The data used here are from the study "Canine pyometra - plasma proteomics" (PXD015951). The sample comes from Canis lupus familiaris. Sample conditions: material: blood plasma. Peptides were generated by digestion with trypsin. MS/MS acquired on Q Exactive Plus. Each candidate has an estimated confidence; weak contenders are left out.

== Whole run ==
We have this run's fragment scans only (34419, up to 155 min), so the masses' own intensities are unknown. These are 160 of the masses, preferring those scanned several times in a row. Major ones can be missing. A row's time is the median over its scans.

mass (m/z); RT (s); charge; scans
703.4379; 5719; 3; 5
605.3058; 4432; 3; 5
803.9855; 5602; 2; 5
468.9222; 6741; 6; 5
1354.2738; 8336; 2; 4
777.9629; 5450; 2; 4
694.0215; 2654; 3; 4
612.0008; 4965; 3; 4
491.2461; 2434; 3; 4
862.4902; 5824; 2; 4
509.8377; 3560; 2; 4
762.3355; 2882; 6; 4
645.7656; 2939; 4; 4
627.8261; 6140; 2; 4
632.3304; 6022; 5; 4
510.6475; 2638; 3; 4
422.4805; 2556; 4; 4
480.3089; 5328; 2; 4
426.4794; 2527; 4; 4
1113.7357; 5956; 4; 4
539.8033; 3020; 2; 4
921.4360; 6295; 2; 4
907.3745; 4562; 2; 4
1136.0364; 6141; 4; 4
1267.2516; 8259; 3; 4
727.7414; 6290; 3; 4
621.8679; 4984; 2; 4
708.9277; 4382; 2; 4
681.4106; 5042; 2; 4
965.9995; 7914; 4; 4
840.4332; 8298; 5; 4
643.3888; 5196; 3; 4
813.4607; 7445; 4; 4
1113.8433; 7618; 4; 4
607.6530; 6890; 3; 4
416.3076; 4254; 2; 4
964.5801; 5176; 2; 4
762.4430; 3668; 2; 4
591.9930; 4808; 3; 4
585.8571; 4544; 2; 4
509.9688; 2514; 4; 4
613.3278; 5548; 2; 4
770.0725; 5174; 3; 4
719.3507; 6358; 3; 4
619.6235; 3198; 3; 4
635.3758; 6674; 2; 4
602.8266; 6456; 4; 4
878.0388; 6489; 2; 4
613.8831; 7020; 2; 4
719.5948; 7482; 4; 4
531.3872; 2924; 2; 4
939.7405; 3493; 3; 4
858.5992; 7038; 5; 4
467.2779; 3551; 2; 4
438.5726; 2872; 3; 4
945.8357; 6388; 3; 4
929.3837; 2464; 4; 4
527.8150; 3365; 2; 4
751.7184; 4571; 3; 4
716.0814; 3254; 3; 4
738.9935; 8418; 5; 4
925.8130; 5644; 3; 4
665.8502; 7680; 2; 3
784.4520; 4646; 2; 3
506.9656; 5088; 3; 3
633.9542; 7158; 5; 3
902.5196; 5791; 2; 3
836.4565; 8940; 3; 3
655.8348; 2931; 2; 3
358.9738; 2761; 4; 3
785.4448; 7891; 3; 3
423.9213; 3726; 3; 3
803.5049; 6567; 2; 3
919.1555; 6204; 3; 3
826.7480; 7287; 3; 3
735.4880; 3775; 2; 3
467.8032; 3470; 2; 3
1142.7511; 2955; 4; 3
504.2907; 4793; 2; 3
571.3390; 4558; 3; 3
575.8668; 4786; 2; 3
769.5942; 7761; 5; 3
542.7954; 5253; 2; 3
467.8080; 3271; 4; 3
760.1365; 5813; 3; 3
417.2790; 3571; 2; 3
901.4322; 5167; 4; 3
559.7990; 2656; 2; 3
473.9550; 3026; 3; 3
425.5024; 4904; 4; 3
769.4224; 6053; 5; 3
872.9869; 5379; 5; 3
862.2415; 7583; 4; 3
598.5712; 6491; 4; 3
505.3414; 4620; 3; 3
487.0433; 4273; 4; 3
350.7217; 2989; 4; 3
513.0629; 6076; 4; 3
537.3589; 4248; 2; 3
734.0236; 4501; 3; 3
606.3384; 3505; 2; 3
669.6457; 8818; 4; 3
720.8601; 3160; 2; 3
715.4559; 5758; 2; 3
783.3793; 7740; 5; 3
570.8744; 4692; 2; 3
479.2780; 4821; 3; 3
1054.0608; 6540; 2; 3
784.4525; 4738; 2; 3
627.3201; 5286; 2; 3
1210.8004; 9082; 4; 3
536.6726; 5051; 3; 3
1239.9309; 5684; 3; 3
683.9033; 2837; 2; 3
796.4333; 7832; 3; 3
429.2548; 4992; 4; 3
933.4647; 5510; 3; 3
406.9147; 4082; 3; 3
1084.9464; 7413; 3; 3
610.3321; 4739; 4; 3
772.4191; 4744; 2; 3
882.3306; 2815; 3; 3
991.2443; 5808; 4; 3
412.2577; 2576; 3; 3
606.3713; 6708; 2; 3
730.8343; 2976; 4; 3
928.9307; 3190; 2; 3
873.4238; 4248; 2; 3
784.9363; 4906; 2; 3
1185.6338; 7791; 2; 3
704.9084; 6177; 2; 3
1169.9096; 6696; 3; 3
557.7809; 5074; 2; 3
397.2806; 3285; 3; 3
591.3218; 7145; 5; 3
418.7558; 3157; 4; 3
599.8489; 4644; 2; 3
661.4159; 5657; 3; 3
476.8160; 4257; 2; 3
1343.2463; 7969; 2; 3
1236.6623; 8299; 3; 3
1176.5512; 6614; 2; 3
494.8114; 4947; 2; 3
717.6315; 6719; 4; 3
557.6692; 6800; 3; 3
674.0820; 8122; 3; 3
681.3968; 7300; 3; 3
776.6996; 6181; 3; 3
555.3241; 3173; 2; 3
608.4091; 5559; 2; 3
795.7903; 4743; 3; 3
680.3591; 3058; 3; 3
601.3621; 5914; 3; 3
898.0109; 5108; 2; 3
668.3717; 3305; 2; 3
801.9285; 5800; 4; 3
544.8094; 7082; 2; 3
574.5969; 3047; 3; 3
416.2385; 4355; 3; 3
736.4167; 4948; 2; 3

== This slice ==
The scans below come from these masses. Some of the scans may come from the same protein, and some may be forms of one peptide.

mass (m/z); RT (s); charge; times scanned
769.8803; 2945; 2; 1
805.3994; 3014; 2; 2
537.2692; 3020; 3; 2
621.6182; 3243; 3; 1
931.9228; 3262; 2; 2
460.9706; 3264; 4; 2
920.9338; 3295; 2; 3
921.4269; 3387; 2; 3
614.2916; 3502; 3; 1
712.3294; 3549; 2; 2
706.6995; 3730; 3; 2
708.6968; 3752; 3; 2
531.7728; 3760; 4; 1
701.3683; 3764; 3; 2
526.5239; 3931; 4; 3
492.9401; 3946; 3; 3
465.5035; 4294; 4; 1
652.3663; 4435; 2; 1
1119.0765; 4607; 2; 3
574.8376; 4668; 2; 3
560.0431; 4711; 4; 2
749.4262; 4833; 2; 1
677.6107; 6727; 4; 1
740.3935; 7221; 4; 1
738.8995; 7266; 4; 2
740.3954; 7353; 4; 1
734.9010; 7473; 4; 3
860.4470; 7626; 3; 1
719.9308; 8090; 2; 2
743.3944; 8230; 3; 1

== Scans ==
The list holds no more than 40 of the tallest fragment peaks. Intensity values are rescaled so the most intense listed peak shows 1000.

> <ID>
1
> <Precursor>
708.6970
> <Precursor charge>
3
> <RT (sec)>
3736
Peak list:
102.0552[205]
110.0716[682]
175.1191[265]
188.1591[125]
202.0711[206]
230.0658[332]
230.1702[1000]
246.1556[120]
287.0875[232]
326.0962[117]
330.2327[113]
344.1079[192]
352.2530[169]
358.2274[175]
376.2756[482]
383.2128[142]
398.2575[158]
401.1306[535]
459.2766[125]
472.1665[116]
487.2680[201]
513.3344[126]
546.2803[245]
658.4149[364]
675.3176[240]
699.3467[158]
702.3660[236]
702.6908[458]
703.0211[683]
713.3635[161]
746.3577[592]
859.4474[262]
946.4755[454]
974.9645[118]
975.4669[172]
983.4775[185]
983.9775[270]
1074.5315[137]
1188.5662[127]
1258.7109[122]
Matched peaks: whole tag = 230.1702, precursor-17^3 = 703.0211, Imm-H = 110.0716, y1 = 376.2756, precursor-18^3 = 702.6908, Imm-E = 102.0552, b2 = 487.2680, b1 = 358.2274, y9^2 = 713.3635, b4 = 699.3467, y2 = 513.3344, a2 = 459.2766, a1 = 330.2327
ID: (+229.16)-QEPDRNEC(+57.02)FLAHK(+229.16) with a sodium ion in place of a proton (+21.982 Da) (unlocalised)
Match probability: 40%
Other contenders: something unlisted (prob. 60%)
Protein: Albumin (ALB, P49822), if the peptide is right

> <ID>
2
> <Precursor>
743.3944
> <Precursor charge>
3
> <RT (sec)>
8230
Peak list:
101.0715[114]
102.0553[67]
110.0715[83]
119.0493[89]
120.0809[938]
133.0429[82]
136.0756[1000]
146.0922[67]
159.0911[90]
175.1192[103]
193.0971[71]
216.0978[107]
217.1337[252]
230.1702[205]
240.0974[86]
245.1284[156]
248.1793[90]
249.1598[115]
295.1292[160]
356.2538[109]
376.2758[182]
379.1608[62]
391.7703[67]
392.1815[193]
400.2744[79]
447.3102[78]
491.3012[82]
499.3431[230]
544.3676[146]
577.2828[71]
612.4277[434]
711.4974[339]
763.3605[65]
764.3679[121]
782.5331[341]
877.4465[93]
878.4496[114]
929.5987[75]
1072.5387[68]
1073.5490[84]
Matched peaks: Imm-Y = 136.0756, Imm-F = 120.0809, b4 = 612.4277, b6 = 782.5331, b5 = 711.4974, int PF-28 = 217.1337, b3 = 499.3431, whole tag = 230.1702, y3 = 392.1815, y2 = 295.1292, int PF = 245.1284, Imm-Q = 101.0715, int SQ = 216.0978, Imm-C(cam) = 133.0429, b2 = 400.2744, b7 = 929.5987, y14^3 = 577.2828, Imm-E = 102.0553, int SQY = 379.1608
ID: (+229.16)-GLVLVAFSQYLQQC(+57.02)PFE
Match probability: 99%
Protein: Albumin (ALB, P49822)

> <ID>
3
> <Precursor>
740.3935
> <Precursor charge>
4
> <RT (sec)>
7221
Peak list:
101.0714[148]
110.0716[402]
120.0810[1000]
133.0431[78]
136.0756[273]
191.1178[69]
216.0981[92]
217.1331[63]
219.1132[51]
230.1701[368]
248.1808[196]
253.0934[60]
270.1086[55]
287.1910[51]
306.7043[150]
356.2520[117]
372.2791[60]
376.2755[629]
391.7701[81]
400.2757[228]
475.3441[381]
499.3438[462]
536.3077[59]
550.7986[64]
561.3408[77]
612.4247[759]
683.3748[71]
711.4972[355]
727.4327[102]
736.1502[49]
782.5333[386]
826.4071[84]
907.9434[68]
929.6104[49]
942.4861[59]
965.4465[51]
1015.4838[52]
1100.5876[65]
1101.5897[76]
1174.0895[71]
Matched peaks: none made
ID: unassigned

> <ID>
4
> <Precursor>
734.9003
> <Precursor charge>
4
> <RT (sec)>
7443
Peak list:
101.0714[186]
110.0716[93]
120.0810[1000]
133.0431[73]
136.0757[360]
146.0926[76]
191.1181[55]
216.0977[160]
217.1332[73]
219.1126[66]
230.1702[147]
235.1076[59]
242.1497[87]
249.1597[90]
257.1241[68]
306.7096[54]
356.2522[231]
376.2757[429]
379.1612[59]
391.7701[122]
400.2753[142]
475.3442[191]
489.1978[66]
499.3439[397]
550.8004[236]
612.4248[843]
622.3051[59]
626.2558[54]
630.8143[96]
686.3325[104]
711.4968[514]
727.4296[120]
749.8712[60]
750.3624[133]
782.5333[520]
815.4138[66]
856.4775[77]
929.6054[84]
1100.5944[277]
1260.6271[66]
Compared with scan 2, this peptide measures about 708.41 Da heavier. Shared peaks include that scan's b2, b3, b4, b5, b6 and b7. Shifted by that mass: that scan's y3 to 1100.5944 (y7 here).
Matched peaks: Imm-F = 120.0810, b4 = 612.4248, b6 = 782.5333, b5 = 711.4968, y1 = 376.2757, b3 = 499.3439, Imm-Y = 136.0757, y7 = 1100.5944, y7^2 = 550.8004, y2 = 475.3442, Imm-Q = 101.0714, int SQ = 216.0977, whole tag = 230.1702, b2 = 400.2753, y10-17^2 = 750.3624, y4 = 727.4296, y9-17^2 = 686.3325, y8^2 = 630.8143, Imm-H = 110.0716, int LQ = 242.1497, b7 = 929.6054, y5 = 856.4775, Imm-C(cam) = 133.0431, int QQ = 257.1241, y8 = 1260.6271, int PFED = 489.1978, int AF = 219.1126, y11^2 = 815.4138, y10-18^2 = 749.8712, int SQY = 379.1612, int FS = 235.1076, y8-17^2 = 622.3051, int AF-28 = 191.1181, int PFEDH = 626.2558
ID: (+229.16)-GLVLVAFSQYLQQC(+57.02)PFEDHVK(+229.16)
Match probability: 99%
Protein: Albumin (ALB, P49822)

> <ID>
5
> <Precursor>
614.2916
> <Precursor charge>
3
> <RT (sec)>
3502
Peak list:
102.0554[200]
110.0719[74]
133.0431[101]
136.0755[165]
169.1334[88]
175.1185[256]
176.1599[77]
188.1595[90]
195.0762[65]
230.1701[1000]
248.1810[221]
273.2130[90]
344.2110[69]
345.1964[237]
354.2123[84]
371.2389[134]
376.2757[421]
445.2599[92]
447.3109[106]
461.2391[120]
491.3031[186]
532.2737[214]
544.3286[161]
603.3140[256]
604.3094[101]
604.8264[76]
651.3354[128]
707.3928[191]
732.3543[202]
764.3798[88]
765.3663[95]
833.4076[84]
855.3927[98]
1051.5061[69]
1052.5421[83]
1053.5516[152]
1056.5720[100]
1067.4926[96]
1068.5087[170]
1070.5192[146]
Matched peaks: whole tag = 230.1701, y1 = 376.2757, b4 = 603.3140, b3 = 532.2737, b5 = 732.3543, Imm-E = 102.0554, y2 = 491.3031, y3 = 651.3354, b2 = 461.2391, Imm-C(cam) = 133.0431, y4 = 765.3663, a1 = 273.2130
ID: (+229.16)-AC(+57.02)AAEESGANC(+57.02)DK(+229.16)
Match probability: 99%
Protein: Albumin (ALB, P49822)

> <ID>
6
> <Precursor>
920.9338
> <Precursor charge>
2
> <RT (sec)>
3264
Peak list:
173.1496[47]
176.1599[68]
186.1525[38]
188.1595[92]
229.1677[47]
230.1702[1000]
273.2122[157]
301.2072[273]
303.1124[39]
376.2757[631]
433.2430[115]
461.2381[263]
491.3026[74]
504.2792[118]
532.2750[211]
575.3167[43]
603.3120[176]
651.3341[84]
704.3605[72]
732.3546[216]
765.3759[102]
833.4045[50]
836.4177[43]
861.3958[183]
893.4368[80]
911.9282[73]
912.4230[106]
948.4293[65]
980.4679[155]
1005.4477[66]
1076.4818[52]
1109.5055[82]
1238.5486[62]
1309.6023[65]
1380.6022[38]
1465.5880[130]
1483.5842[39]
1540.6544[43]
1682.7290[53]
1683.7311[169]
Same neutral mass as scan 5, in a different charge state, but 4 min earlier. The peaks in common include scan 5's b2, b3, b4, b5, y1, y2, y3 and y4.
Matched peaks: whole tag = 230.1702, y1 = 376.2757, b1 = 301.2072, b2 = 461.2381, b5 = 732.3546, b3 = 532.2750, b6 = 861.3958, b4 = 603.3120, a1 = 273.2122, y7 = 980.4679, b12 = 1465.5880, a3 = 504.2792, a2 = 433.2430, precursor-17^2 = 912.4230, y4 = 765.3759, y3 = 651.3341, y8 = 1109.5055, y6 = 893.4368, y2 = 491.3026, precursor-18^2 = 911.9282, a5 = 704.3605, b8 = 1005.4477, b7 = 948.4293, y9 = 1238.5486, b9 = 1076.4818, a6 = 833.4045, y5 = 836.4177, a4 = 575.3167, y12 = 1540.6544, int C(+57.02)AA = 303.1124
ID: (+229.16)-AC(+57.02)AAEESGANC(+57.02)DK(+229.16)
Match probability: 99%
Protein: Albumin (ALB, P49822)

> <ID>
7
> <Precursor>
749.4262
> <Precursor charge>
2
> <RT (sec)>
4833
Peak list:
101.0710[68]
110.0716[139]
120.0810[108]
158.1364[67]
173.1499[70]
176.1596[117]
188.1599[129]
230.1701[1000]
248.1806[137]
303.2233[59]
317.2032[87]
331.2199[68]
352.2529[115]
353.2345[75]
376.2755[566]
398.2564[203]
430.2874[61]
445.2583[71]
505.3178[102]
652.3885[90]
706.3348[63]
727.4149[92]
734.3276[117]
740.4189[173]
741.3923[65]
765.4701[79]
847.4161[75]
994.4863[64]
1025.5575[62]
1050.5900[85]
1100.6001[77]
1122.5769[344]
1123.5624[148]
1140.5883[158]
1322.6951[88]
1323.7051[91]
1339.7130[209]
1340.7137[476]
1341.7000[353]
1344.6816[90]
Matched peaks: whole tag = 230.1701, y1 = 376.2755, b8 = 1122.5769, precursor-18^2 = 740.4189, Imm-H = 110.0716, Imm-F = 120.0810, b1 = 317.2032, b2 = 430.2874
ID: (+229.16)-SLHTLFGDK(+229.16) and a sodium ion in place of a proton (+21.982 Da), position not fixed by the fragments
Match probability: 25%
Other contenders: something unlisted (prob. 75%)
Protein: Albumin (ALB, P49822), if the peptide is right

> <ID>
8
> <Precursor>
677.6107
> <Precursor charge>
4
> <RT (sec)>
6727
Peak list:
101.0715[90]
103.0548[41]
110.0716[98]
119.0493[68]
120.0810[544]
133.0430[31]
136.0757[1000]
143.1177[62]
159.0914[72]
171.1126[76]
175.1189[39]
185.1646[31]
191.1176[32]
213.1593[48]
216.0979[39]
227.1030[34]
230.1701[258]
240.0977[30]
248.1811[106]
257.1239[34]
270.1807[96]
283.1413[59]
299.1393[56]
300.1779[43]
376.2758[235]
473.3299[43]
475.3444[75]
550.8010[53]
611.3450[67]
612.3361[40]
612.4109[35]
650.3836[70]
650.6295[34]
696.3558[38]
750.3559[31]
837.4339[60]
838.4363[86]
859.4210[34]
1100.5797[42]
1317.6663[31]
Against scan 4, this peptide measures about 229.16 Da lighter. Recurring here: scan 4's y1, y2 and y7^2. Moved by the same mass: scan 4's b2 to 171.1126, b3 to 270.1807.
Matched peaks: Imm-Y = 136.0757, Imm-F = 120.0810, whole tag = 230.1701, y1 = 376.2758, Imm-H = 110.0716, b3 = 270.1807, Imm-Q = 101.0715, b2 = 171.1126, y2 = 475.3444, a2 = 143.1177, y7^2 = 550.8010, int LV = 213.1593, int SQ = 216.0979, int QQ = 257.1239, int LV-28 = 185.1646, Imm-C(cam) = 133.0430, y10-17^2 = 750.3559
ID: GLVLVAFSQYLQQC(+57.02)PFEDHVK(+229.16)
Match probability: 90%
Protein: Albumin (ALB, P49822)

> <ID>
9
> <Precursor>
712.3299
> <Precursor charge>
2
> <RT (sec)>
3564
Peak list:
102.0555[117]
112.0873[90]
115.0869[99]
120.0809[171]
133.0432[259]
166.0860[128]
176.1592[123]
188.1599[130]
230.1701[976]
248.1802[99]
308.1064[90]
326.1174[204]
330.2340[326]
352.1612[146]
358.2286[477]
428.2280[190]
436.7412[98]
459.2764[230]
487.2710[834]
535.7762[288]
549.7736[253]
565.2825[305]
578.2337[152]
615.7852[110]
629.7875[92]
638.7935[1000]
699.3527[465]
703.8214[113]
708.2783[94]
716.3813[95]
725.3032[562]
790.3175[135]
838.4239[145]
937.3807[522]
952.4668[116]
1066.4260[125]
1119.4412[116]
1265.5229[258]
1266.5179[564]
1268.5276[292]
Matched peaks: whole tag = 230.1701, b2 = 487.2710, y5 = 725.3032, y7 = 937.3807, b1 = 358.2286, b4 = 699.3527, a1 = 330.2340, Imm-C(cam) = 133.0432, b7^2 = 549.7736, a2 = 459.2764, y2 = 326.1174, b5^2 = 428.2280, Imm-F = 120.0809, b5-17 = 838.4239, y1 = 166.0860, y8 = 1066.4260, Imm-E = 102.0555, b6-17 = 952.4668, y5-17 = 708.2783, b8^2 = 629.7875, y2-18 = 308.1064, Imm-R-17 = 112.0873
ID: (+229.16)-QEPDRNEC(+57.02)F
Match probability: 99%
Protein: Albumin (ALB, P49822)

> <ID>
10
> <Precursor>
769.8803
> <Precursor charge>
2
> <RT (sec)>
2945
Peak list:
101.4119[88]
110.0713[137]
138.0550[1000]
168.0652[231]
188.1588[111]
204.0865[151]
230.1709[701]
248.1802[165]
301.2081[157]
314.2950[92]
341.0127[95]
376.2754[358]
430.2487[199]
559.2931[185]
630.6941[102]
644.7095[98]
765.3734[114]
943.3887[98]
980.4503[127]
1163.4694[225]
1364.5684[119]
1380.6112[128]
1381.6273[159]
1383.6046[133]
Compared with scan 5, the neutral mass is about 302.11 Da lighter. The peaks in common include scan 5's y1 and y4. Moved by the same mass: scan 5's b4 to 301.2081 (b1 here), b5 to 430.2487 (b2 here).
Matched peaks: whole tag = 230.1709, y1 = 376.2754, b9 = 1163.4694, b2 = 430.2487, b3 = 559.2931, b1 = 301.2081, y7 = 980.4503, y4 = 765.3734
ID: (+229.16)-AEESGANC(+57.02)DK(+229.16)
Match probability: 99%
Protein: Albumin (ALB, P49822)

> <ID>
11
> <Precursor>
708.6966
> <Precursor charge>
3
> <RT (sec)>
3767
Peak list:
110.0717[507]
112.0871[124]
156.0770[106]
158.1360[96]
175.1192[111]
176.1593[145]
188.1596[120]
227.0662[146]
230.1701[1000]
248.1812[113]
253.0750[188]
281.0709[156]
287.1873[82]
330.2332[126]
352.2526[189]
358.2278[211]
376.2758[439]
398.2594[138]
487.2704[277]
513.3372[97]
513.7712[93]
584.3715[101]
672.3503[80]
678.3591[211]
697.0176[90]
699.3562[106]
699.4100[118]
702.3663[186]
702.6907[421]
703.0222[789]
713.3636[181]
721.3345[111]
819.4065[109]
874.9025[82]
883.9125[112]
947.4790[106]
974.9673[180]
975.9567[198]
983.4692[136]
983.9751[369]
Relative to scan 9, this peptide measures about 700.42 Da heavier. Recurring here: that scan's b1, b2 and b4.
Matched peaks: whole tag = 230.1701, precursor-17^3 = 703.0222, Imm-H = 110.0717, y1 = 376.2758, precursor-18^3 = 702.6907, b2 = 487.2704, b1 = 358.2278, y9^2 = 713.3636, a1 = 330.2332, Imm-R-17 = 112.0871, y11^2 = 819.4065, b4 = 699.3562, y3 = 584.3715, y2 = 513.3372, b12^2 = 874.9025
ID: (+229.16)-QEPDRNEC(+57.02)FLAHK(+229.16), carrying a sodium ion in place of a proton (+21.982 Da) at an undetermined site
Match probability: 90%
Protein: Albumin (ALB, P49822)

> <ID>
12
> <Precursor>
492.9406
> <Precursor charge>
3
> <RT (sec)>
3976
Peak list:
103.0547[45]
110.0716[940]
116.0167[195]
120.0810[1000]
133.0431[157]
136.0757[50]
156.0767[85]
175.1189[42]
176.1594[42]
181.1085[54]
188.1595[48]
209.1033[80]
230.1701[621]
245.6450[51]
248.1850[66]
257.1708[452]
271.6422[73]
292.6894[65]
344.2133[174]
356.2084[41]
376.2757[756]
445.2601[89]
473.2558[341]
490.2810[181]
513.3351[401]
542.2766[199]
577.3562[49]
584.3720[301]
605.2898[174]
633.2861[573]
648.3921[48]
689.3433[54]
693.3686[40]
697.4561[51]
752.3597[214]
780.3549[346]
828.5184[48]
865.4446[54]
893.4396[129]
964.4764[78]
Compared with scan 11, the neutral mass is about 647.27 Da lighter. Shared peaks include scan 11's y1, y2 and y3.
Matched peaks: Imm-F = 120.0810, Imm-H = 110.0716, y1 = 376.2757, whole tag = 230.1701, b3 = 633.2861, y2^2 = 257.1708, y2 = 513.3351, b4 = 780.3549, b2 = 473.2558, y3 = 584.3720, a4 = 752.3597, a3 = 605.2898, b1 = 344.2133, Imm-C(cam) = 133.0431, b5 = 893.4396, a2 = 445.2601, int AH = 209.1033, b6 = 964.4764, y3^2 = 292.6894, a5 = 865.4446, int AH-28 = 181.1085, y4 = 697.4561
ID: (+229.16)-NEC(+57.02)FLAHK(+229.16)
Match probability: 99%
Protein: Albumin (ALB, P49822)

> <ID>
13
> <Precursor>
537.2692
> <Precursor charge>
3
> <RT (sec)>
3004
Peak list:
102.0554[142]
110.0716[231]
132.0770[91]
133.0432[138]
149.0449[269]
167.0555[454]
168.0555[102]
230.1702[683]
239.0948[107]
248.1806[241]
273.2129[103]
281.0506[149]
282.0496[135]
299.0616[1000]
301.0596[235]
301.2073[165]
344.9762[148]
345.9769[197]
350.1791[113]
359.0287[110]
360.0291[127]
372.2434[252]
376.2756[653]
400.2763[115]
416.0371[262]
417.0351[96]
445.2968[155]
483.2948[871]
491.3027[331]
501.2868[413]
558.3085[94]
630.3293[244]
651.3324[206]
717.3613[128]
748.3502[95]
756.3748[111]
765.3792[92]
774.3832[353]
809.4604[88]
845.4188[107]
Against scan 10, this peptide measures about 71.04 Da heavier. The peaks in common include that scan's b1, y1 and y4. Moved by the same mass: that scan's b2 to 501.2868 (b3 here), b3 to 630.3293 (b4 here).
Matched peaks: whole tag = 230.1702, y1 = 376.2756, b3 = 501.2868, b6 = 774.3832, y2 = 491.3027, b2 = 372.2434, b4 = 630.3293, y3 = 651.3324, b1 = 301.2073, Imm-E = 102.0554, Imm-C(cam) = 133.0432, b5 = 717.3613, b6-18 = 756.3748, b7 = 845.4188, a1 = 273.2129, y4-17 = 748.3502, y4 = 765.3792
ID: (+229.16)-AAEESGANC(+57.02)DK(+229.16)
Match probability: 99%
Protein: Albumin (ALB, P49822)

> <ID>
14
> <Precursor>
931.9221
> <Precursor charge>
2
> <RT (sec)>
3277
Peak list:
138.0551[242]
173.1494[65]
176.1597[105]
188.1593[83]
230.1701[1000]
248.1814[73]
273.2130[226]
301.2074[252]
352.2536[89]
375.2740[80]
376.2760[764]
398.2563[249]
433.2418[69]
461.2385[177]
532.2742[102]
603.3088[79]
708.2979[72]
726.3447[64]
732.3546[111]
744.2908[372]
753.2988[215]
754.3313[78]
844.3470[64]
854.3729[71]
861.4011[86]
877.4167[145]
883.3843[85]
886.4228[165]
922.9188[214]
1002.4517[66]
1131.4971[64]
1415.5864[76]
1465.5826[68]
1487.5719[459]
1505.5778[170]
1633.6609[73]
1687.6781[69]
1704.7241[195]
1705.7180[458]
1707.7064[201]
Compared with scan 6, this peptide measures about 21.98 Da heavier. Recurring here: that scan's b1, b2, b3, b4, b5, b6 and y1. Shifted by that mass: that scan's b12 to 1487.5719, y7 to 1002.4517, y8 to 1131.4971.
Matched peaks: whole tag = 230.1701, y1 = 376.2760, b12 = 1487.5719, b1 = 301.2074, a1 = 273.2130, precursor-18^2 = 922.9188, b2 = 461.2385, b5 = 732.3546, b3 = 532.2742, b6 = 861.4011, b4 = 603.3088, a2 = 433.2418, y7 = 1002.4517, y8 = 1131.4971
ID: (+229.16)-AC(+57.02)AAEESGANC(+57.02)DK(+229.16) and a sodium ion in place of a proton (+21.982 Da), position not fixed by the fragments
Match probability: 90%
Protein: Albumin (ALB, P49822)

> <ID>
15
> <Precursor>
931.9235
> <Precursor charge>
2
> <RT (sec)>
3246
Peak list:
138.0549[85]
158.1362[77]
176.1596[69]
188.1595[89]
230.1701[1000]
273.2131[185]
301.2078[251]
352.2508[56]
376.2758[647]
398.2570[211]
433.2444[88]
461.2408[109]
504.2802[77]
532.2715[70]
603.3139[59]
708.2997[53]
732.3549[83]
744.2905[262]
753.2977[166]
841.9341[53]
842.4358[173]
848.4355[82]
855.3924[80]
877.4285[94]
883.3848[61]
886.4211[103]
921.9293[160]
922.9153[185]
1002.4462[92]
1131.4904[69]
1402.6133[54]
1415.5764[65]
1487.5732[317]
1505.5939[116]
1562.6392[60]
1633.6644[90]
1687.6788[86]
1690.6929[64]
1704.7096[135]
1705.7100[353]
The same precursor as scan 14. A modification may sit on another residue here, which would move the fragments between the two sites. Shared peaks include scan 14's b1, b2, b3, b4, b5, b12, y1 and y8.
Matched peaks: whole tag = 230.1701, y1 = 376.2758, b12 = 1487.5732, b1 = 301.2078, precursor-18^2 = 922.9153, a1 = 273.2131, b2 = 461.2408, a2 = 433.2444, b5 = 732.3549, a3 = 504.2802, b3 = 532.2715, y8 = 1131.4904, b6 = 883.3848, y12 = 1562.6392, b4 = 603.3139, y11 = 1402.6133
ID: (+229.16)-AC(+57.02)AAEESGANC(+57.02)DK(+229.16) with a sodium ion in place of a proton (+21.982 Da) (unlocalised)
Match probability: 90%
Protein: Albumin (ALB, P49822)

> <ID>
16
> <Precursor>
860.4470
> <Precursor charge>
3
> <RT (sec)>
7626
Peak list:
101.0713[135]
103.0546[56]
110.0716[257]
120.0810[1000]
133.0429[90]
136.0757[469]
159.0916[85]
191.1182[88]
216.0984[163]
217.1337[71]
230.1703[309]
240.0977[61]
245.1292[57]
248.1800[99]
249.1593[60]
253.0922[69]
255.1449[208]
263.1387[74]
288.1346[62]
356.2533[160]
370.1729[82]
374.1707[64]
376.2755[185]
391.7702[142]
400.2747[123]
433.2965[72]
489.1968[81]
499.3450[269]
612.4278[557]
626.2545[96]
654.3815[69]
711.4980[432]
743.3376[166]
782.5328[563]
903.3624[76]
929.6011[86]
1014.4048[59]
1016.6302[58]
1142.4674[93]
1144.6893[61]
Relative to scan 2, the neutral mass is about 351.16 Da heavier. The peaks in common include that scan's b2, b3, b4, b5, b6 and b7. Moved by the same mass: that scan's y3 to 743.3376 (y6 here).
Matched peaks: Imm-F = 120.0810, b6 = 782.5328, b4 = 612.4278, Imm-Y = 136.0757, b5 = 711.4980, whole tag = 230.1703, b3 = 499.3450, Imm-H = 110.0716, y2 = 255.1449, y6 = 743.3376, int SQ = 216.0984, Imm-Q = 101.0713, b2 = 400.2747, int PFEDH = 626.2545, y9-17 = 1142.4674, Imm-C(cam) = 133.0429, b7 = 929.6011, y3 = 370.1729, int PFED = 489.1968, y7 = 903.3624, int PF-28 = 217.1337, int DH = 253.0922, int PFE = 374.1707, b9 = 1144.6893, y8-17 = 1014.4048, b8 = 1016.6302, int PF = 245.1292
ID: (+229.16)-GLVLVAFSQYLQQC(+57.02)PFEDHV
Match probability: 99%
Protein: Albumin (ALB, P49822)

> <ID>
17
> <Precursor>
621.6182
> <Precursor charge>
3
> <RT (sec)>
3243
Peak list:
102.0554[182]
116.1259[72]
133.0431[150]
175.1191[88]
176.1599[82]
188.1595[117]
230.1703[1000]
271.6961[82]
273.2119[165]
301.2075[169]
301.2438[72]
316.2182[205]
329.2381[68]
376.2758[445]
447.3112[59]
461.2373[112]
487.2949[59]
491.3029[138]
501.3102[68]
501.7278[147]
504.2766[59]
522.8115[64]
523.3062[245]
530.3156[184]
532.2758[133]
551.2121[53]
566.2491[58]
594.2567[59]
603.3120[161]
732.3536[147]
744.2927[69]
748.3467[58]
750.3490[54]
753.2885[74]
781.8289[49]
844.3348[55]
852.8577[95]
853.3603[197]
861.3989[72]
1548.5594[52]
The same neutral mass and time as scan 15, whose b2, b3, b4 and b5 are here too. So it is probably the same peptide, though this scan can't settle it alone.
Matched peaks: none made
ID: none found

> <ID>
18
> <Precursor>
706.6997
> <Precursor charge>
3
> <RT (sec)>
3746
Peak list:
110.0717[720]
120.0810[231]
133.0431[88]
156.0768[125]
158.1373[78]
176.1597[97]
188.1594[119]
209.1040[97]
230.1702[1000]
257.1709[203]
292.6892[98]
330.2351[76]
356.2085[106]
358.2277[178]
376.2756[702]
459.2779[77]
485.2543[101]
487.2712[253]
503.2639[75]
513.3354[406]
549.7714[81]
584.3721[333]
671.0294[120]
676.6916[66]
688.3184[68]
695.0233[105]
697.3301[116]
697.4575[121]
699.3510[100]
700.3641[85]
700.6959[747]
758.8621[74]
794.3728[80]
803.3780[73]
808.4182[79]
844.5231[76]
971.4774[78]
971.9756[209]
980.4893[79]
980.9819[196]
Matched peaks: none made
ID: none found

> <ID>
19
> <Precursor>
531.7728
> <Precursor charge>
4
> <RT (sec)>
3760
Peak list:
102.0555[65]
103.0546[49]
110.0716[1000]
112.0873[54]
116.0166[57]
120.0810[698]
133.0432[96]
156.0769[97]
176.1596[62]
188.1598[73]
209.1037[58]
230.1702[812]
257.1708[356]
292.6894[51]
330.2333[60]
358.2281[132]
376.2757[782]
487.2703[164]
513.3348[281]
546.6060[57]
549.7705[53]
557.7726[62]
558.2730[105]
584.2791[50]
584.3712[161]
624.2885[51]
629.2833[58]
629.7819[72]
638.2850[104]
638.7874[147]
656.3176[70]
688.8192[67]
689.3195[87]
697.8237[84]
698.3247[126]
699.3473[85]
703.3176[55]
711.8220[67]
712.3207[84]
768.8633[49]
Same neutral mass and time as scan 11, whose b2, b4, y2 and y3 recur. So this is probably the same peptide, though this scan can't settle it alone.
Matched peaks: none made
ID: unidentified

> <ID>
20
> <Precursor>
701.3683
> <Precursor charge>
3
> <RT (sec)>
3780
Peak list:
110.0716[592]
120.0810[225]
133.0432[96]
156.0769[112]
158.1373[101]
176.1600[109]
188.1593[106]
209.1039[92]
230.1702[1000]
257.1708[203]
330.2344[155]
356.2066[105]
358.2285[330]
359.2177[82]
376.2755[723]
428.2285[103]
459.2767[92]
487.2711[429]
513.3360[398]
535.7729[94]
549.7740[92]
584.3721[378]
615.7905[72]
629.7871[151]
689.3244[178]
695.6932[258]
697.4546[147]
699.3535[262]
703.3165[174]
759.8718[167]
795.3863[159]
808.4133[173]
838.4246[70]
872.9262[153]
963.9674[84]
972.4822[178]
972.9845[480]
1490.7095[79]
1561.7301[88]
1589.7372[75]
Compared with scan 11, this peptide measures about 21.98 Da lighter. Shared peaks include that scan's b1, b2, b4, y1, y2 and y3. Moved by the same mass, divided by the ion's charge: scan 11's y11^2 to 808.4133.
Matched peaks: whole tag = 230.1702, y1 = 376.2755, Imm-H = 110.0716, b2 = 487.2711, y2 = 513.3360, y3 = 584.3721, b1 = 358.2285, b4 = 699.3535, precursor-17^3 = 695.6932, Imm-F = 120.0810, y2^2 = 257.1708, b9^2 = 703.3165, y11^2 = 808.4133, b10^2 = 759.8718, b11^2 = 795.3863, a1 = 330.2344, y12^2 = 872.9262, b8^2 = 629.7871, y4 = 697.4546, b5^2 = 428.2285, Imm-C(cam) = 133.0432, a2 = 459.2767, b7^2 = 549.7740, int AH = 209.1039, b11 = 1589.7372, b5-17 = 838.4246
ID: (+229.16)-QEPDRNEC(+57.02)FLAHK(+229.16)
Match probability: 99%
Protein: Albumin (ALB, P49822)

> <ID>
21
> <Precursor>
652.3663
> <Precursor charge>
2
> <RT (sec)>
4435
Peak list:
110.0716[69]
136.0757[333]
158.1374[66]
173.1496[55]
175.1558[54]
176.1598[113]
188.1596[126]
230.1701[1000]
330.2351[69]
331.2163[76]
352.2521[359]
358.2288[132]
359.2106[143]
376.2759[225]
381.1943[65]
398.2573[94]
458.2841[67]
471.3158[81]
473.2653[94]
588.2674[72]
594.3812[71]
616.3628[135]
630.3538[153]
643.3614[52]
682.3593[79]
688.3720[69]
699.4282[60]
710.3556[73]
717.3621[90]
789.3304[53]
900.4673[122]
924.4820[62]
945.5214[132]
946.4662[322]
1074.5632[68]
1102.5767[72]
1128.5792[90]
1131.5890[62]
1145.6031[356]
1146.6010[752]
Matched peaks: whole tag = 230.1701, y1 = 376.2759, b1 = 359.2106, y6 = 945.5214, y6^2 = 473.2653, a4 = 682.3593, a1 = 331.2163, b4 = 710.3556, y3 = 594.3812, b2 = 458.2841, precursor-18^2 = 643.3614
ID: (+229.16)-EVTEFAK(+229.16) plus a sodium ion in place of a proton (+21.982 Da), site not determined
Match probability: 90%
Protein: Albumin (ALB, P49822)

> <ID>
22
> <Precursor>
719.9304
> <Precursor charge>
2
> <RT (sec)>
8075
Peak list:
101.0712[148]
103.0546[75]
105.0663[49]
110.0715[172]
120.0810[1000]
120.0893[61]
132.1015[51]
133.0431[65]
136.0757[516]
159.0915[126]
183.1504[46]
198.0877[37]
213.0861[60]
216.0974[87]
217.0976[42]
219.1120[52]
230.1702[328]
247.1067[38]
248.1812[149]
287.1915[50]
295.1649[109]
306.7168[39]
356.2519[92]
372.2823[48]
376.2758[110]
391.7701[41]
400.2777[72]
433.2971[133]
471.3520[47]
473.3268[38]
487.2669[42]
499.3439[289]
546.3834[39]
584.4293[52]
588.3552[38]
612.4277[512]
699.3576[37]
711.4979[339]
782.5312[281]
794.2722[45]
Against scan 2, this peptide measures about 789.32 Da lighter. The peaks in common include that scan's b2, b3, b4, b5 and b6.
Matched peaks: Imm-F = 120.0810, Imm-Y = 136.0757, b4 = 612.4277, b5 = 711.4979, whole tag = 230.1702, b3 = 499.3439, b6 = 782.5312, Imm-Q = 101.0712, y2 = 295.1649, int SQ = 216.0974, b2 = 400.2777, a4 = 584.4293, int AF = 219.1120, y1 = 132.1015, b1 = 287.1915, a2 = 372.2823, a3 = 471.3520, int SQ-18 = 198.0877
ID: (+229.16)-GLVLVAFSQYL
Match probability: 99%
Protein: Albumin (ALB, P49822)

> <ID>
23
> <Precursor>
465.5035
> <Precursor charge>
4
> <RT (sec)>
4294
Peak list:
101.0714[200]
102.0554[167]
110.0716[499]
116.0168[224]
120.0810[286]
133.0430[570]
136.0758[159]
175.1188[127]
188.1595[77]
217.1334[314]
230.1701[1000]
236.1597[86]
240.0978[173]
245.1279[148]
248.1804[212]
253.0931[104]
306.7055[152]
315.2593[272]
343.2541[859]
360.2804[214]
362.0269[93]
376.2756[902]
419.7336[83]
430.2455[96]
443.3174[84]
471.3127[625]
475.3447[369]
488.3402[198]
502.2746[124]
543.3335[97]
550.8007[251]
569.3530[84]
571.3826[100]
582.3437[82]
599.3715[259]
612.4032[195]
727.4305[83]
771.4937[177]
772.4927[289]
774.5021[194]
Compared with scan 8, the neutral mass is about 848.43 Da lighter. The peaks in common include scan 8's y1, y2 and y7^2.
Matched peaks: whole tag = 230.1701, y1 = 376.2756, b1 = 343.2541, b2 = 471.3127, Imm-C(cam) = 133.0430, Imm-H = 110.0716, y2 = 475.3447, int PF-28 = 217.1334, Imm-F = 120.0810, a1 = 315.2593, b3 = 599.3715, y7^2 = 550.8007, Imm-Q = 101.0714, y3 = 612.4032, Imm-E = 102.0554, y3^2 = 306.7055, int PF = 245.1279, y6^2 = 502.2746, int DH = 253.0931, a3 = 571.3826, a2 = 443.3174, y4 = 727.4305, y5-18^2 = 419.7336, b3-17 = 582.3437
ID: (+229.16)-LQQC(+57.02)PFEDHVK(+229.16)
Match probability: 99%
Protein: Albumin (ALB, P49822)

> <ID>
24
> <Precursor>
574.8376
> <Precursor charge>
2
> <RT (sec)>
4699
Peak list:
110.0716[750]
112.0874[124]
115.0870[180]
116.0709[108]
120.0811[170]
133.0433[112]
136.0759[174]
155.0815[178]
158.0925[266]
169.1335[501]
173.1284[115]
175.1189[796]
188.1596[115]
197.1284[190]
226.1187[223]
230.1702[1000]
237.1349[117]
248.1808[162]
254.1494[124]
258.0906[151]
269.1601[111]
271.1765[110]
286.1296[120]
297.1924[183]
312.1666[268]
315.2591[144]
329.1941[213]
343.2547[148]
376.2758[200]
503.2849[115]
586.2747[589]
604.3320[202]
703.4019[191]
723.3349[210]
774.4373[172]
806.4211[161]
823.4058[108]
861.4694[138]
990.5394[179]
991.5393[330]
Matched peaks: whole tag = 230.1702, y1 = 175.1189, y1-17 = 158.0925, b3 = 604.3320, b4 = 703.4019, b5 = 774.4373, y7 = 806.4211, b1 = 343.2547, a1 = 315.2591, b6 = 861.4694, Imm-R-17 = 112.0874, b2 = 503.2849, Imm-C(cam) = 133.0433, y2-17 = 271.1765
ID: (+229.16)-LC(+57.02)TVASLR
Match probability: 99%
Protein: Albumin (ALB, P49822)

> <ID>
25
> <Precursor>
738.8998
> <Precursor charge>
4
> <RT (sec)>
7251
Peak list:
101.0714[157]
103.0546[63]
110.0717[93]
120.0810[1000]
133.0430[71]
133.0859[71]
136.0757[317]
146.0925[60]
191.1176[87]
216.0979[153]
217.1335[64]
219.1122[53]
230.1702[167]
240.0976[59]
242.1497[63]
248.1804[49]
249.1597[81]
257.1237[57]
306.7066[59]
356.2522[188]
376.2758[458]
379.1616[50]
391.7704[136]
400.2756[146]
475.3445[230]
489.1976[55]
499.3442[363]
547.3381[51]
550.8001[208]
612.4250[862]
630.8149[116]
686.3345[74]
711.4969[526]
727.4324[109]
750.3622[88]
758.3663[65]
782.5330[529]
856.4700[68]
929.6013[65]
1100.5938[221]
Matched peaks: none made
ID: unknown

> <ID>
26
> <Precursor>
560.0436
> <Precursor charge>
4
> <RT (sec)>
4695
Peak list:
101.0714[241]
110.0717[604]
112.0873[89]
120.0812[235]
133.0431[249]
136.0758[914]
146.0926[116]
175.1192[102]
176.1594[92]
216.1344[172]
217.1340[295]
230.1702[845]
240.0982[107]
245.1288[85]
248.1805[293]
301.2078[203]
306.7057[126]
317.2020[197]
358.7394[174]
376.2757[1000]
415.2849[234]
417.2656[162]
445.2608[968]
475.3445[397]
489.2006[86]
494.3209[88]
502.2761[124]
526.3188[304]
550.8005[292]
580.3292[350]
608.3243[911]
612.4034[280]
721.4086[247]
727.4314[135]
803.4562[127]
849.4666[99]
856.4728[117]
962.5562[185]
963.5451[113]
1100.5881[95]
Compared with scan 23, the neutral mass is about 378.16 Da heavier. Recurring here: scan 23's y1, y2, y3, y3^2, y4, y6^2 and y7^2. Moved by the same mass: that scan's b1 to 721.4086 (b4 here), b2 to 849.4666 (b5 here).
Matched peaks: y1 = 376.2757, b2 = 445.2608, Imm-Y = 136.0758, b3 = 608.3243, whole tag = 230.1702, Imm-H = 110.0717, y2 = 475.3445, a3 = 580.3292, int PF-28 = 217.1340, y7^2 = 550.8005, y3 = 612.4034, Imm-C(cam) = 133.0431, b4 = 721.4086, Imm-Q = 101.0714, Imm-F = 120.0812, b1 = 317.2020, a2 = 417.2656, y4 = 727.4314, y3^2 = 306.7057, y6^2 = 502.2761, y5 = 856.4728, b5 = 849.4666, y7 = 1100.5881, int PFED = 489.2006, int PF = 245.1288
ID: (+229.16)-SQYLQQC(+57.02)PFEDHVK(+229.16)
Match probability: 99%
Protein: Albumin (ALB, P49822)

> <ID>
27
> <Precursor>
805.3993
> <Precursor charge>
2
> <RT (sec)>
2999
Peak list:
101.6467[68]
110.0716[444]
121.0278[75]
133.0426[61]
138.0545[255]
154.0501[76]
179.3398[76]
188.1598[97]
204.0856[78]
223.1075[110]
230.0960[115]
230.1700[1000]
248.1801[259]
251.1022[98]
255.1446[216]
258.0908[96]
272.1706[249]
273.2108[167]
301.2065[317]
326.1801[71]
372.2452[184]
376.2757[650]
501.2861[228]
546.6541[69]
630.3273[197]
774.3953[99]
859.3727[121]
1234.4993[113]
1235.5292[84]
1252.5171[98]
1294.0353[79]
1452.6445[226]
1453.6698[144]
Same neutral mass as scan 13, at another charge and at about the same time. The peaks in common include scan 13's b1, b2, b3, b4 and y1.
Matched peaks: whole tag = 230.1700, y1 = 376.2757, b1 = 301.2065, b3 = 501.2861, b4 = 630.3273, b2 = 372.2452, a1 = 273.2108, Imm-C(cam) = 133.0426
ID: (+229.16)-AAEESGANC(+57.02)DK(+229.16)
Match probability: 99%
Protein: Albumin (ALB, P49822)

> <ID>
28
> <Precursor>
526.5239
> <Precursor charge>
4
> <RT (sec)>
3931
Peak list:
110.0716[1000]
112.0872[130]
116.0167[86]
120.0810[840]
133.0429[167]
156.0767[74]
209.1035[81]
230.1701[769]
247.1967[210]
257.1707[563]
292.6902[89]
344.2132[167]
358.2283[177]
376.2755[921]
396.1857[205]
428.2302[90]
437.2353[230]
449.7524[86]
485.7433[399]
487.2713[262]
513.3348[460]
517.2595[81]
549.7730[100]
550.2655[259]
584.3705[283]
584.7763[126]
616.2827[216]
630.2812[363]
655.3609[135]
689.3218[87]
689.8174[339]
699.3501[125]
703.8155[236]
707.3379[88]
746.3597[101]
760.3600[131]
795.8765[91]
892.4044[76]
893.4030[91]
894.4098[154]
Against scan 20, this peptide measures about 0.98 Da heavier. The peaks in common include that scan's b1, b2, b4, b5^2, y1, y2, y2^2 and y3. Shifted by that mass, divided by the ion's charge: that scan's b7^2 to 550.2655, b8^2 to 630.2812, b9^2 to 703.8155, b10^2 to 760.3600, b11^2 to 795.8765.
Matched peaks: Imm-H = 110.0716, y1 = 376.2755, Imm-F = 120.0810, whole tag = 230.1701, y2^2 = 257.1707, y2 = 513.3348, b6^2 = 485.7433, b8^2 = 630.2812, y3 = 584.3705, b2 = 487.2713, b7^2 = 550.2655, b9^2 = 703.8155, b1 = 358.2283, Imm-C(cam) = 133.0429, b10^2 = 760.3600, Imm-R-17 = 112.0872, b4 = 699.3501, b11^2 = 795.8765, b5^2 = 428.2302, y3^2 = 292.6902, int AH = 209.1035
ID: (+229.16)-QEPDRN(+0.98)EC(+57.02)FLAHK(+229.16)
Match probability: 99%
Protein: Albumin (ALB, P49822)

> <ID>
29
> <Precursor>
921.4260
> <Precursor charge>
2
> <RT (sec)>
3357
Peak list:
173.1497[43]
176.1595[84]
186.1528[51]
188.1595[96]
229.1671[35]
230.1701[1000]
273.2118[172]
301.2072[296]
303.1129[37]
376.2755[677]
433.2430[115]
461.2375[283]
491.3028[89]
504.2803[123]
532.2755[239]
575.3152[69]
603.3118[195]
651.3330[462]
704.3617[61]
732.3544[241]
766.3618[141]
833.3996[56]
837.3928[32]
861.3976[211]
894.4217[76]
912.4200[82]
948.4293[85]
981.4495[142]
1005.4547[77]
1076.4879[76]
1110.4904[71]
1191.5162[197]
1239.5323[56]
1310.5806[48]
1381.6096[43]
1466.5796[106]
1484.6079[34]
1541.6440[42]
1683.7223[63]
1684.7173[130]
Against scan 6, the neutral mass is about 0.98 Da heavier. The peaks in common include scan 6's b5, b6, b7, b8, b9, y1, y2 and y3. Moved by the same mass: that scan's b12 to 1466.5796, y4 to 766.3618, y5 to 837.3928, y6 to 894.4217, y7 to 981.4495.
Matched peaks: whole tag = 230.1701, y1 = 376.2755, y3 = 651.3330, b1 = 301.2072, b2 = 461.2375, b5 = 732.3544, b3 = 532.2755, b6 = 861.3976, b10 = 1191.5162, b4 = 603.3118, a1 = 273.2118, y7 = 981.4495, y4 = 766.3618, a3 = 504.2803, a2 = 433.2430, b12 = 1466.5796, y2 = 491.3028, b7 = 948.4293, precursor-18^2 = 912.4200, b8 = 1005.4547, y6 = 894.4217, b9 = 1076.4879, y8 = 1110.4904, a4 = 575.3152, a5 = 704.3617, a6 = 833.3996, y9 = 1239.5323, y10 = 1310.5806, y11 = 1381.6096, y12 = 1541.6440, int C(+57.02)AA = 303.1129, y5 = 837.3928
ID: (+229.16)-AC(+57.02)AAEESGAN(+0.98)C(+57.02)DK(+229.16)
Match probability: 99%
Protein: Albumin (ALB, P49822)

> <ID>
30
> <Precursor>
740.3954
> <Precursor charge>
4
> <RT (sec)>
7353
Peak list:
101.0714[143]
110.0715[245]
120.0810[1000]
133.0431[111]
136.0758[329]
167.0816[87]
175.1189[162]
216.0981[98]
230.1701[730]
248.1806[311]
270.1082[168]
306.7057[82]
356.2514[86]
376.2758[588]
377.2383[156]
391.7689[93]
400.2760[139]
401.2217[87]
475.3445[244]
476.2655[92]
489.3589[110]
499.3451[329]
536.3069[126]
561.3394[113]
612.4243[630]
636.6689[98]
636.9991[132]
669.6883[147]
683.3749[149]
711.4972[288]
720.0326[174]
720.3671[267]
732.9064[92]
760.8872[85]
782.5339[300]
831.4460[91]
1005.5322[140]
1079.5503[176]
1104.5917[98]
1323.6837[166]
Matched peaks: Imm-F = 120.0810, whole tag = 230.1701, b4 = 612.4243, y1 = 376.2758, b3 = 499.3451, Imm-Y = 136.0758, b6 = 782.5339, b5 = 711.4972, Imm-H = 110.0715, y2 = 475.3445, Imm-Q = 101.0714, b2 = 400.2760, Imm-C(cam) = 133.0431, int SQ = 216.0981, y3^2 = 306.7057
ID: (+229.16)-GLVLVAFSQYLQQC(+57.02)PFEDHVK(+229.16) + a sodium ion in place of a proton (+21.982 Da) (site open)
Match probability: 40%
Other contenders: something unlisted (prob. 60%)
Protein: Albumin (ALB, P49822), if the peptide is right

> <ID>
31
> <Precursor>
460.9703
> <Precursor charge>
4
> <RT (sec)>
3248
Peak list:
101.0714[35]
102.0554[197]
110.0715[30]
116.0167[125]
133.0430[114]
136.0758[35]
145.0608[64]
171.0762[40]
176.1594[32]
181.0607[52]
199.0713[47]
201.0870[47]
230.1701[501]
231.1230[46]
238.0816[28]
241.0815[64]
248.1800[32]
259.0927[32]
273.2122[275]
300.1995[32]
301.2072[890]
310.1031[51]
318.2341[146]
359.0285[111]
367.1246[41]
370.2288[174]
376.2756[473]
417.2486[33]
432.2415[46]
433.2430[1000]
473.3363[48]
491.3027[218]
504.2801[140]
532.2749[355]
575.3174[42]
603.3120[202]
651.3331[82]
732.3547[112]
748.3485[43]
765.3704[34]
Same neutral mass as scan 5, at another charge, but 4 min earlier. The peaks in common include that scan's b3, b4, b5, y1, y2, y3 and y4.
Matched peaks: a2 = 433.2430, b1 = 301.2072, whole tag = 230.1701, y1 = 376.2756, b3 = 532.2749, a1 = 273.2122, y2 = 491.3027, b4 = 603.3120, Imm-E = 102.0554, a3 = 504.2801, Imm-C(cam) = 133.0430, b5 = 732.3547, y3 = 651.3331, int EE-18 = 241.0815, int SG = 145.0608, int AE = 201.0870, y4-17 = 748.3485, a4 = 575.3174, y4 = 765.3704, int EE = 259.0927
ID: (+229.16)-AC(+57.02)AAEESGANC(+57.02)DK(+229.16)
Match probability: 99%
Protein: Albumin (ALB, P49822)

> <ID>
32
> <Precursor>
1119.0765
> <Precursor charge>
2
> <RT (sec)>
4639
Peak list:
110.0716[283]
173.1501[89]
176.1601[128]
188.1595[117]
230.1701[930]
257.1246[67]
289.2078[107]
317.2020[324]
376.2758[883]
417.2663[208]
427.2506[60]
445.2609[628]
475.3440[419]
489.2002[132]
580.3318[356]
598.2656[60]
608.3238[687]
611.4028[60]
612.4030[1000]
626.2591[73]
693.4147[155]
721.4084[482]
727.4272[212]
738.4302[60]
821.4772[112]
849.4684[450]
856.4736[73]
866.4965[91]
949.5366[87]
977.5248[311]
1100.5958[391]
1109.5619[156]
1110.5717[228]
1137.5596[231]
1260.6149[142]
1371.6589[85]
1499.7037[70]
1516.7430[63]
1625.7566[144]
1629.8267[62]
The same neutral mass as scan 26, in a different charge state. Shared peaks include scan 26's b4, b5, y1, y2, y3, y4, y5 and y7.
Matched peaks: y3 = 612.4030, whole tag = 230.1701, y1 = 376.2758, b3 = 608.3238, b2 = 445.2609, b4 = 721.4084, b5 = 849.4684, y2 = 475.3440, y7 = 1100.5958, a3 = 580.3318, b1 = 317.2020, b6 = 977.5248, Imm-H = 110.0716, b7 = 1137.5596, precursor-17^2 = 1110.5717, y4 = 727.4272, a2 = 417.2663, a7 = 1109.5619, a4 = 693.4147, b11 = 1625.7566, y8 = 1260.6149, int PFED = 489.2002, a5 = 821.4772, a1 = 289.2078, a6 = 949.5366, y9-17 = 1371.6589, int PFEDH = 626.2591, y5 = 856.4736, y10-17 = 1499.7037, int QQ = 257.1246, y10 = 1516.7430, y11 = 1629.8267, b2-18 = 427.2506
ID: (+229.16)-SQYLQQC(+57.02)PFEDHVK(+229.16)
Match probability: 99%
Protein: Albumin (ALB, P49822)

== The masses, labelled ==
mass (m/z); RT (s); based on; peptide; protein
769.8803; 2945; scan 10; (+229.16)-AEESGANC(+57.02)DK(+229.16); ALB
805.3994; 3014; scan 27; (+229.16)-AAEESGANC(+57.02)DK(+229.16); ALB
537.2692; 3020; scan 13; (+229.16)-AAEESGANC(+57.02)DK(+229.16); ALB
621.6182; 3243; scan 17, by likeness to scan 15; (+229.16)-AC(+57.02)AAEESGANC(+57.02)DK(+229.16) with a sodium ion in place of a proton (+21.982 Da); the site is not settled; ALB
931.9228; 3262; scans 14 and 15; (+229.16)-AC(+57.02)AAEESGANC(+57.02)DK(+229.16) plus a sodium ion in place of a proton (+21.982 Da), site not determined; ALB
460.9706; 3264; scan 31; (+229.16)-AC(+57.02)AAEESGANC(+57.02)DK(+229.16); ALB
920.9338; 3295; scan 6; (+229.16)-AC(+57.02)AAEESGANC(+57.02)DK(+229.16); ALB
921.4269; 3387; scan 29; (+229.16)-AC(+57.02)AAEESGAN(+0.98)C(+57.02)DK(+229.16); ALB
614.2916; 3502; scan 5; (+229.16)-AC(+57.02)AAEESGANC(+57.02)DK(+229.16); ALB
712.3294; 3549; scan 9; (+229.16)-QEPDRNEC(+57.02)F; ALB
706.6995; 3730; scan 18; unknown; -
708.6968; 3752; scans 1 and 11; (+229.16)-QEPDRNEC(+57.02)FLAHK(+229.16) + a sodium ion in place of a proton (+21.982 Da) (site open); ALB
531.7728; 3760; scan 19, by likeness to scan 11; (+229.16)-QEPDRNEC(+57.02)FLAHK(+229.16), carrying a sodium ion in place of a proton (+21.982 Da) at an undetermined site; ALB
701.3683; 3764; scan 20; (+229.16)-QEPDRNEC(+57.02)FLAHK(+229.16); ALB
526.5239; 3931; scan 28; (+229.16)-QEPDRN(+0.98)EC(+57.02)FLAHK(+229.16); ALB
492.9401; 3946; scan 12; (+229.16)-NEC(+57.02)FLAHK(+229.16); ALB
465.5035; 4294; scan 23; (+229.16)-LQQC(+57.02)PFEDHVK(+229.16); ALB
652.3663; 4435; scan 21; (+229.16)-EVTEFAK(+229.16) with a sodium ion in place of a proton (+21.982 Da); the site is not settled; ALB
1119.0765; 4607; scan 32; (+229.16)-SQYLQQC(+57.02)PFEDHVK(+229.16); ALB
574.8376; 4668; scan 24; (+229.16)-LC(+57.02)TVASLR; ALB
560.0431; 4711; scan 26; (+229.16)-SQYLQQC(+57.02)PFEDHVK(+229.16); ALB
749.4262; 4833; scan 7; (+229.16)-SLHTLFGDK(+229.16) with a sodium ion in place of a proton (+21.982 Da); the site is not settled (only a guess); ALB, if the peptide is right
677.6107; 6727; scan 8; GLVLVAFSQYLQQC(+57.02)PFEDHVK(+229.16); ALB
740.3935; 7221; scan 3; unknown; -
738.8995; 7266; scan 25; unknown; -
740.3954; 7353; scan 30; (+229.16)-GLVLVAFSQYLQQC(+57.02)PFEDHVK(+229.16) and a sodium ion in place of a proton (+21.982 Da), position not fixed by the fragments (only a guess); ALB, if the peptide is right
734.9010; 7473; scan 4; (+229.16)-GLVLVAFSQYLQQC(+57.02)PFEDHVK(+229.16); ALB
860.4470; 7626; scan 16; (+229.16)-GLVLVAFSQYLQQC(+57.02)PFEDHV; ALB
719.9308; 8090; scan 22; (+229.16)-GLVLVAFSQYL; ALB
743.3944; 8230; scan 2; (+229.16)-GLVLVAFSQYLQQC(+57.02)PFE; ALB

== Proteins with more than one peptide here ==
- Scans 2, 4, 5, 6, 8, 9, 10, 11, 12, 13, 14, 15, 16, 20, 21, 22, 23, 24, 26, 27, 28, 29, 31 and 32: 14 peptides of Albumin (ALB, P49822). These scans cover residues 45-65, 69-88, 98-105 and 118-130 of its 608 residues. Scans 1, 7 and 30 may belong here too.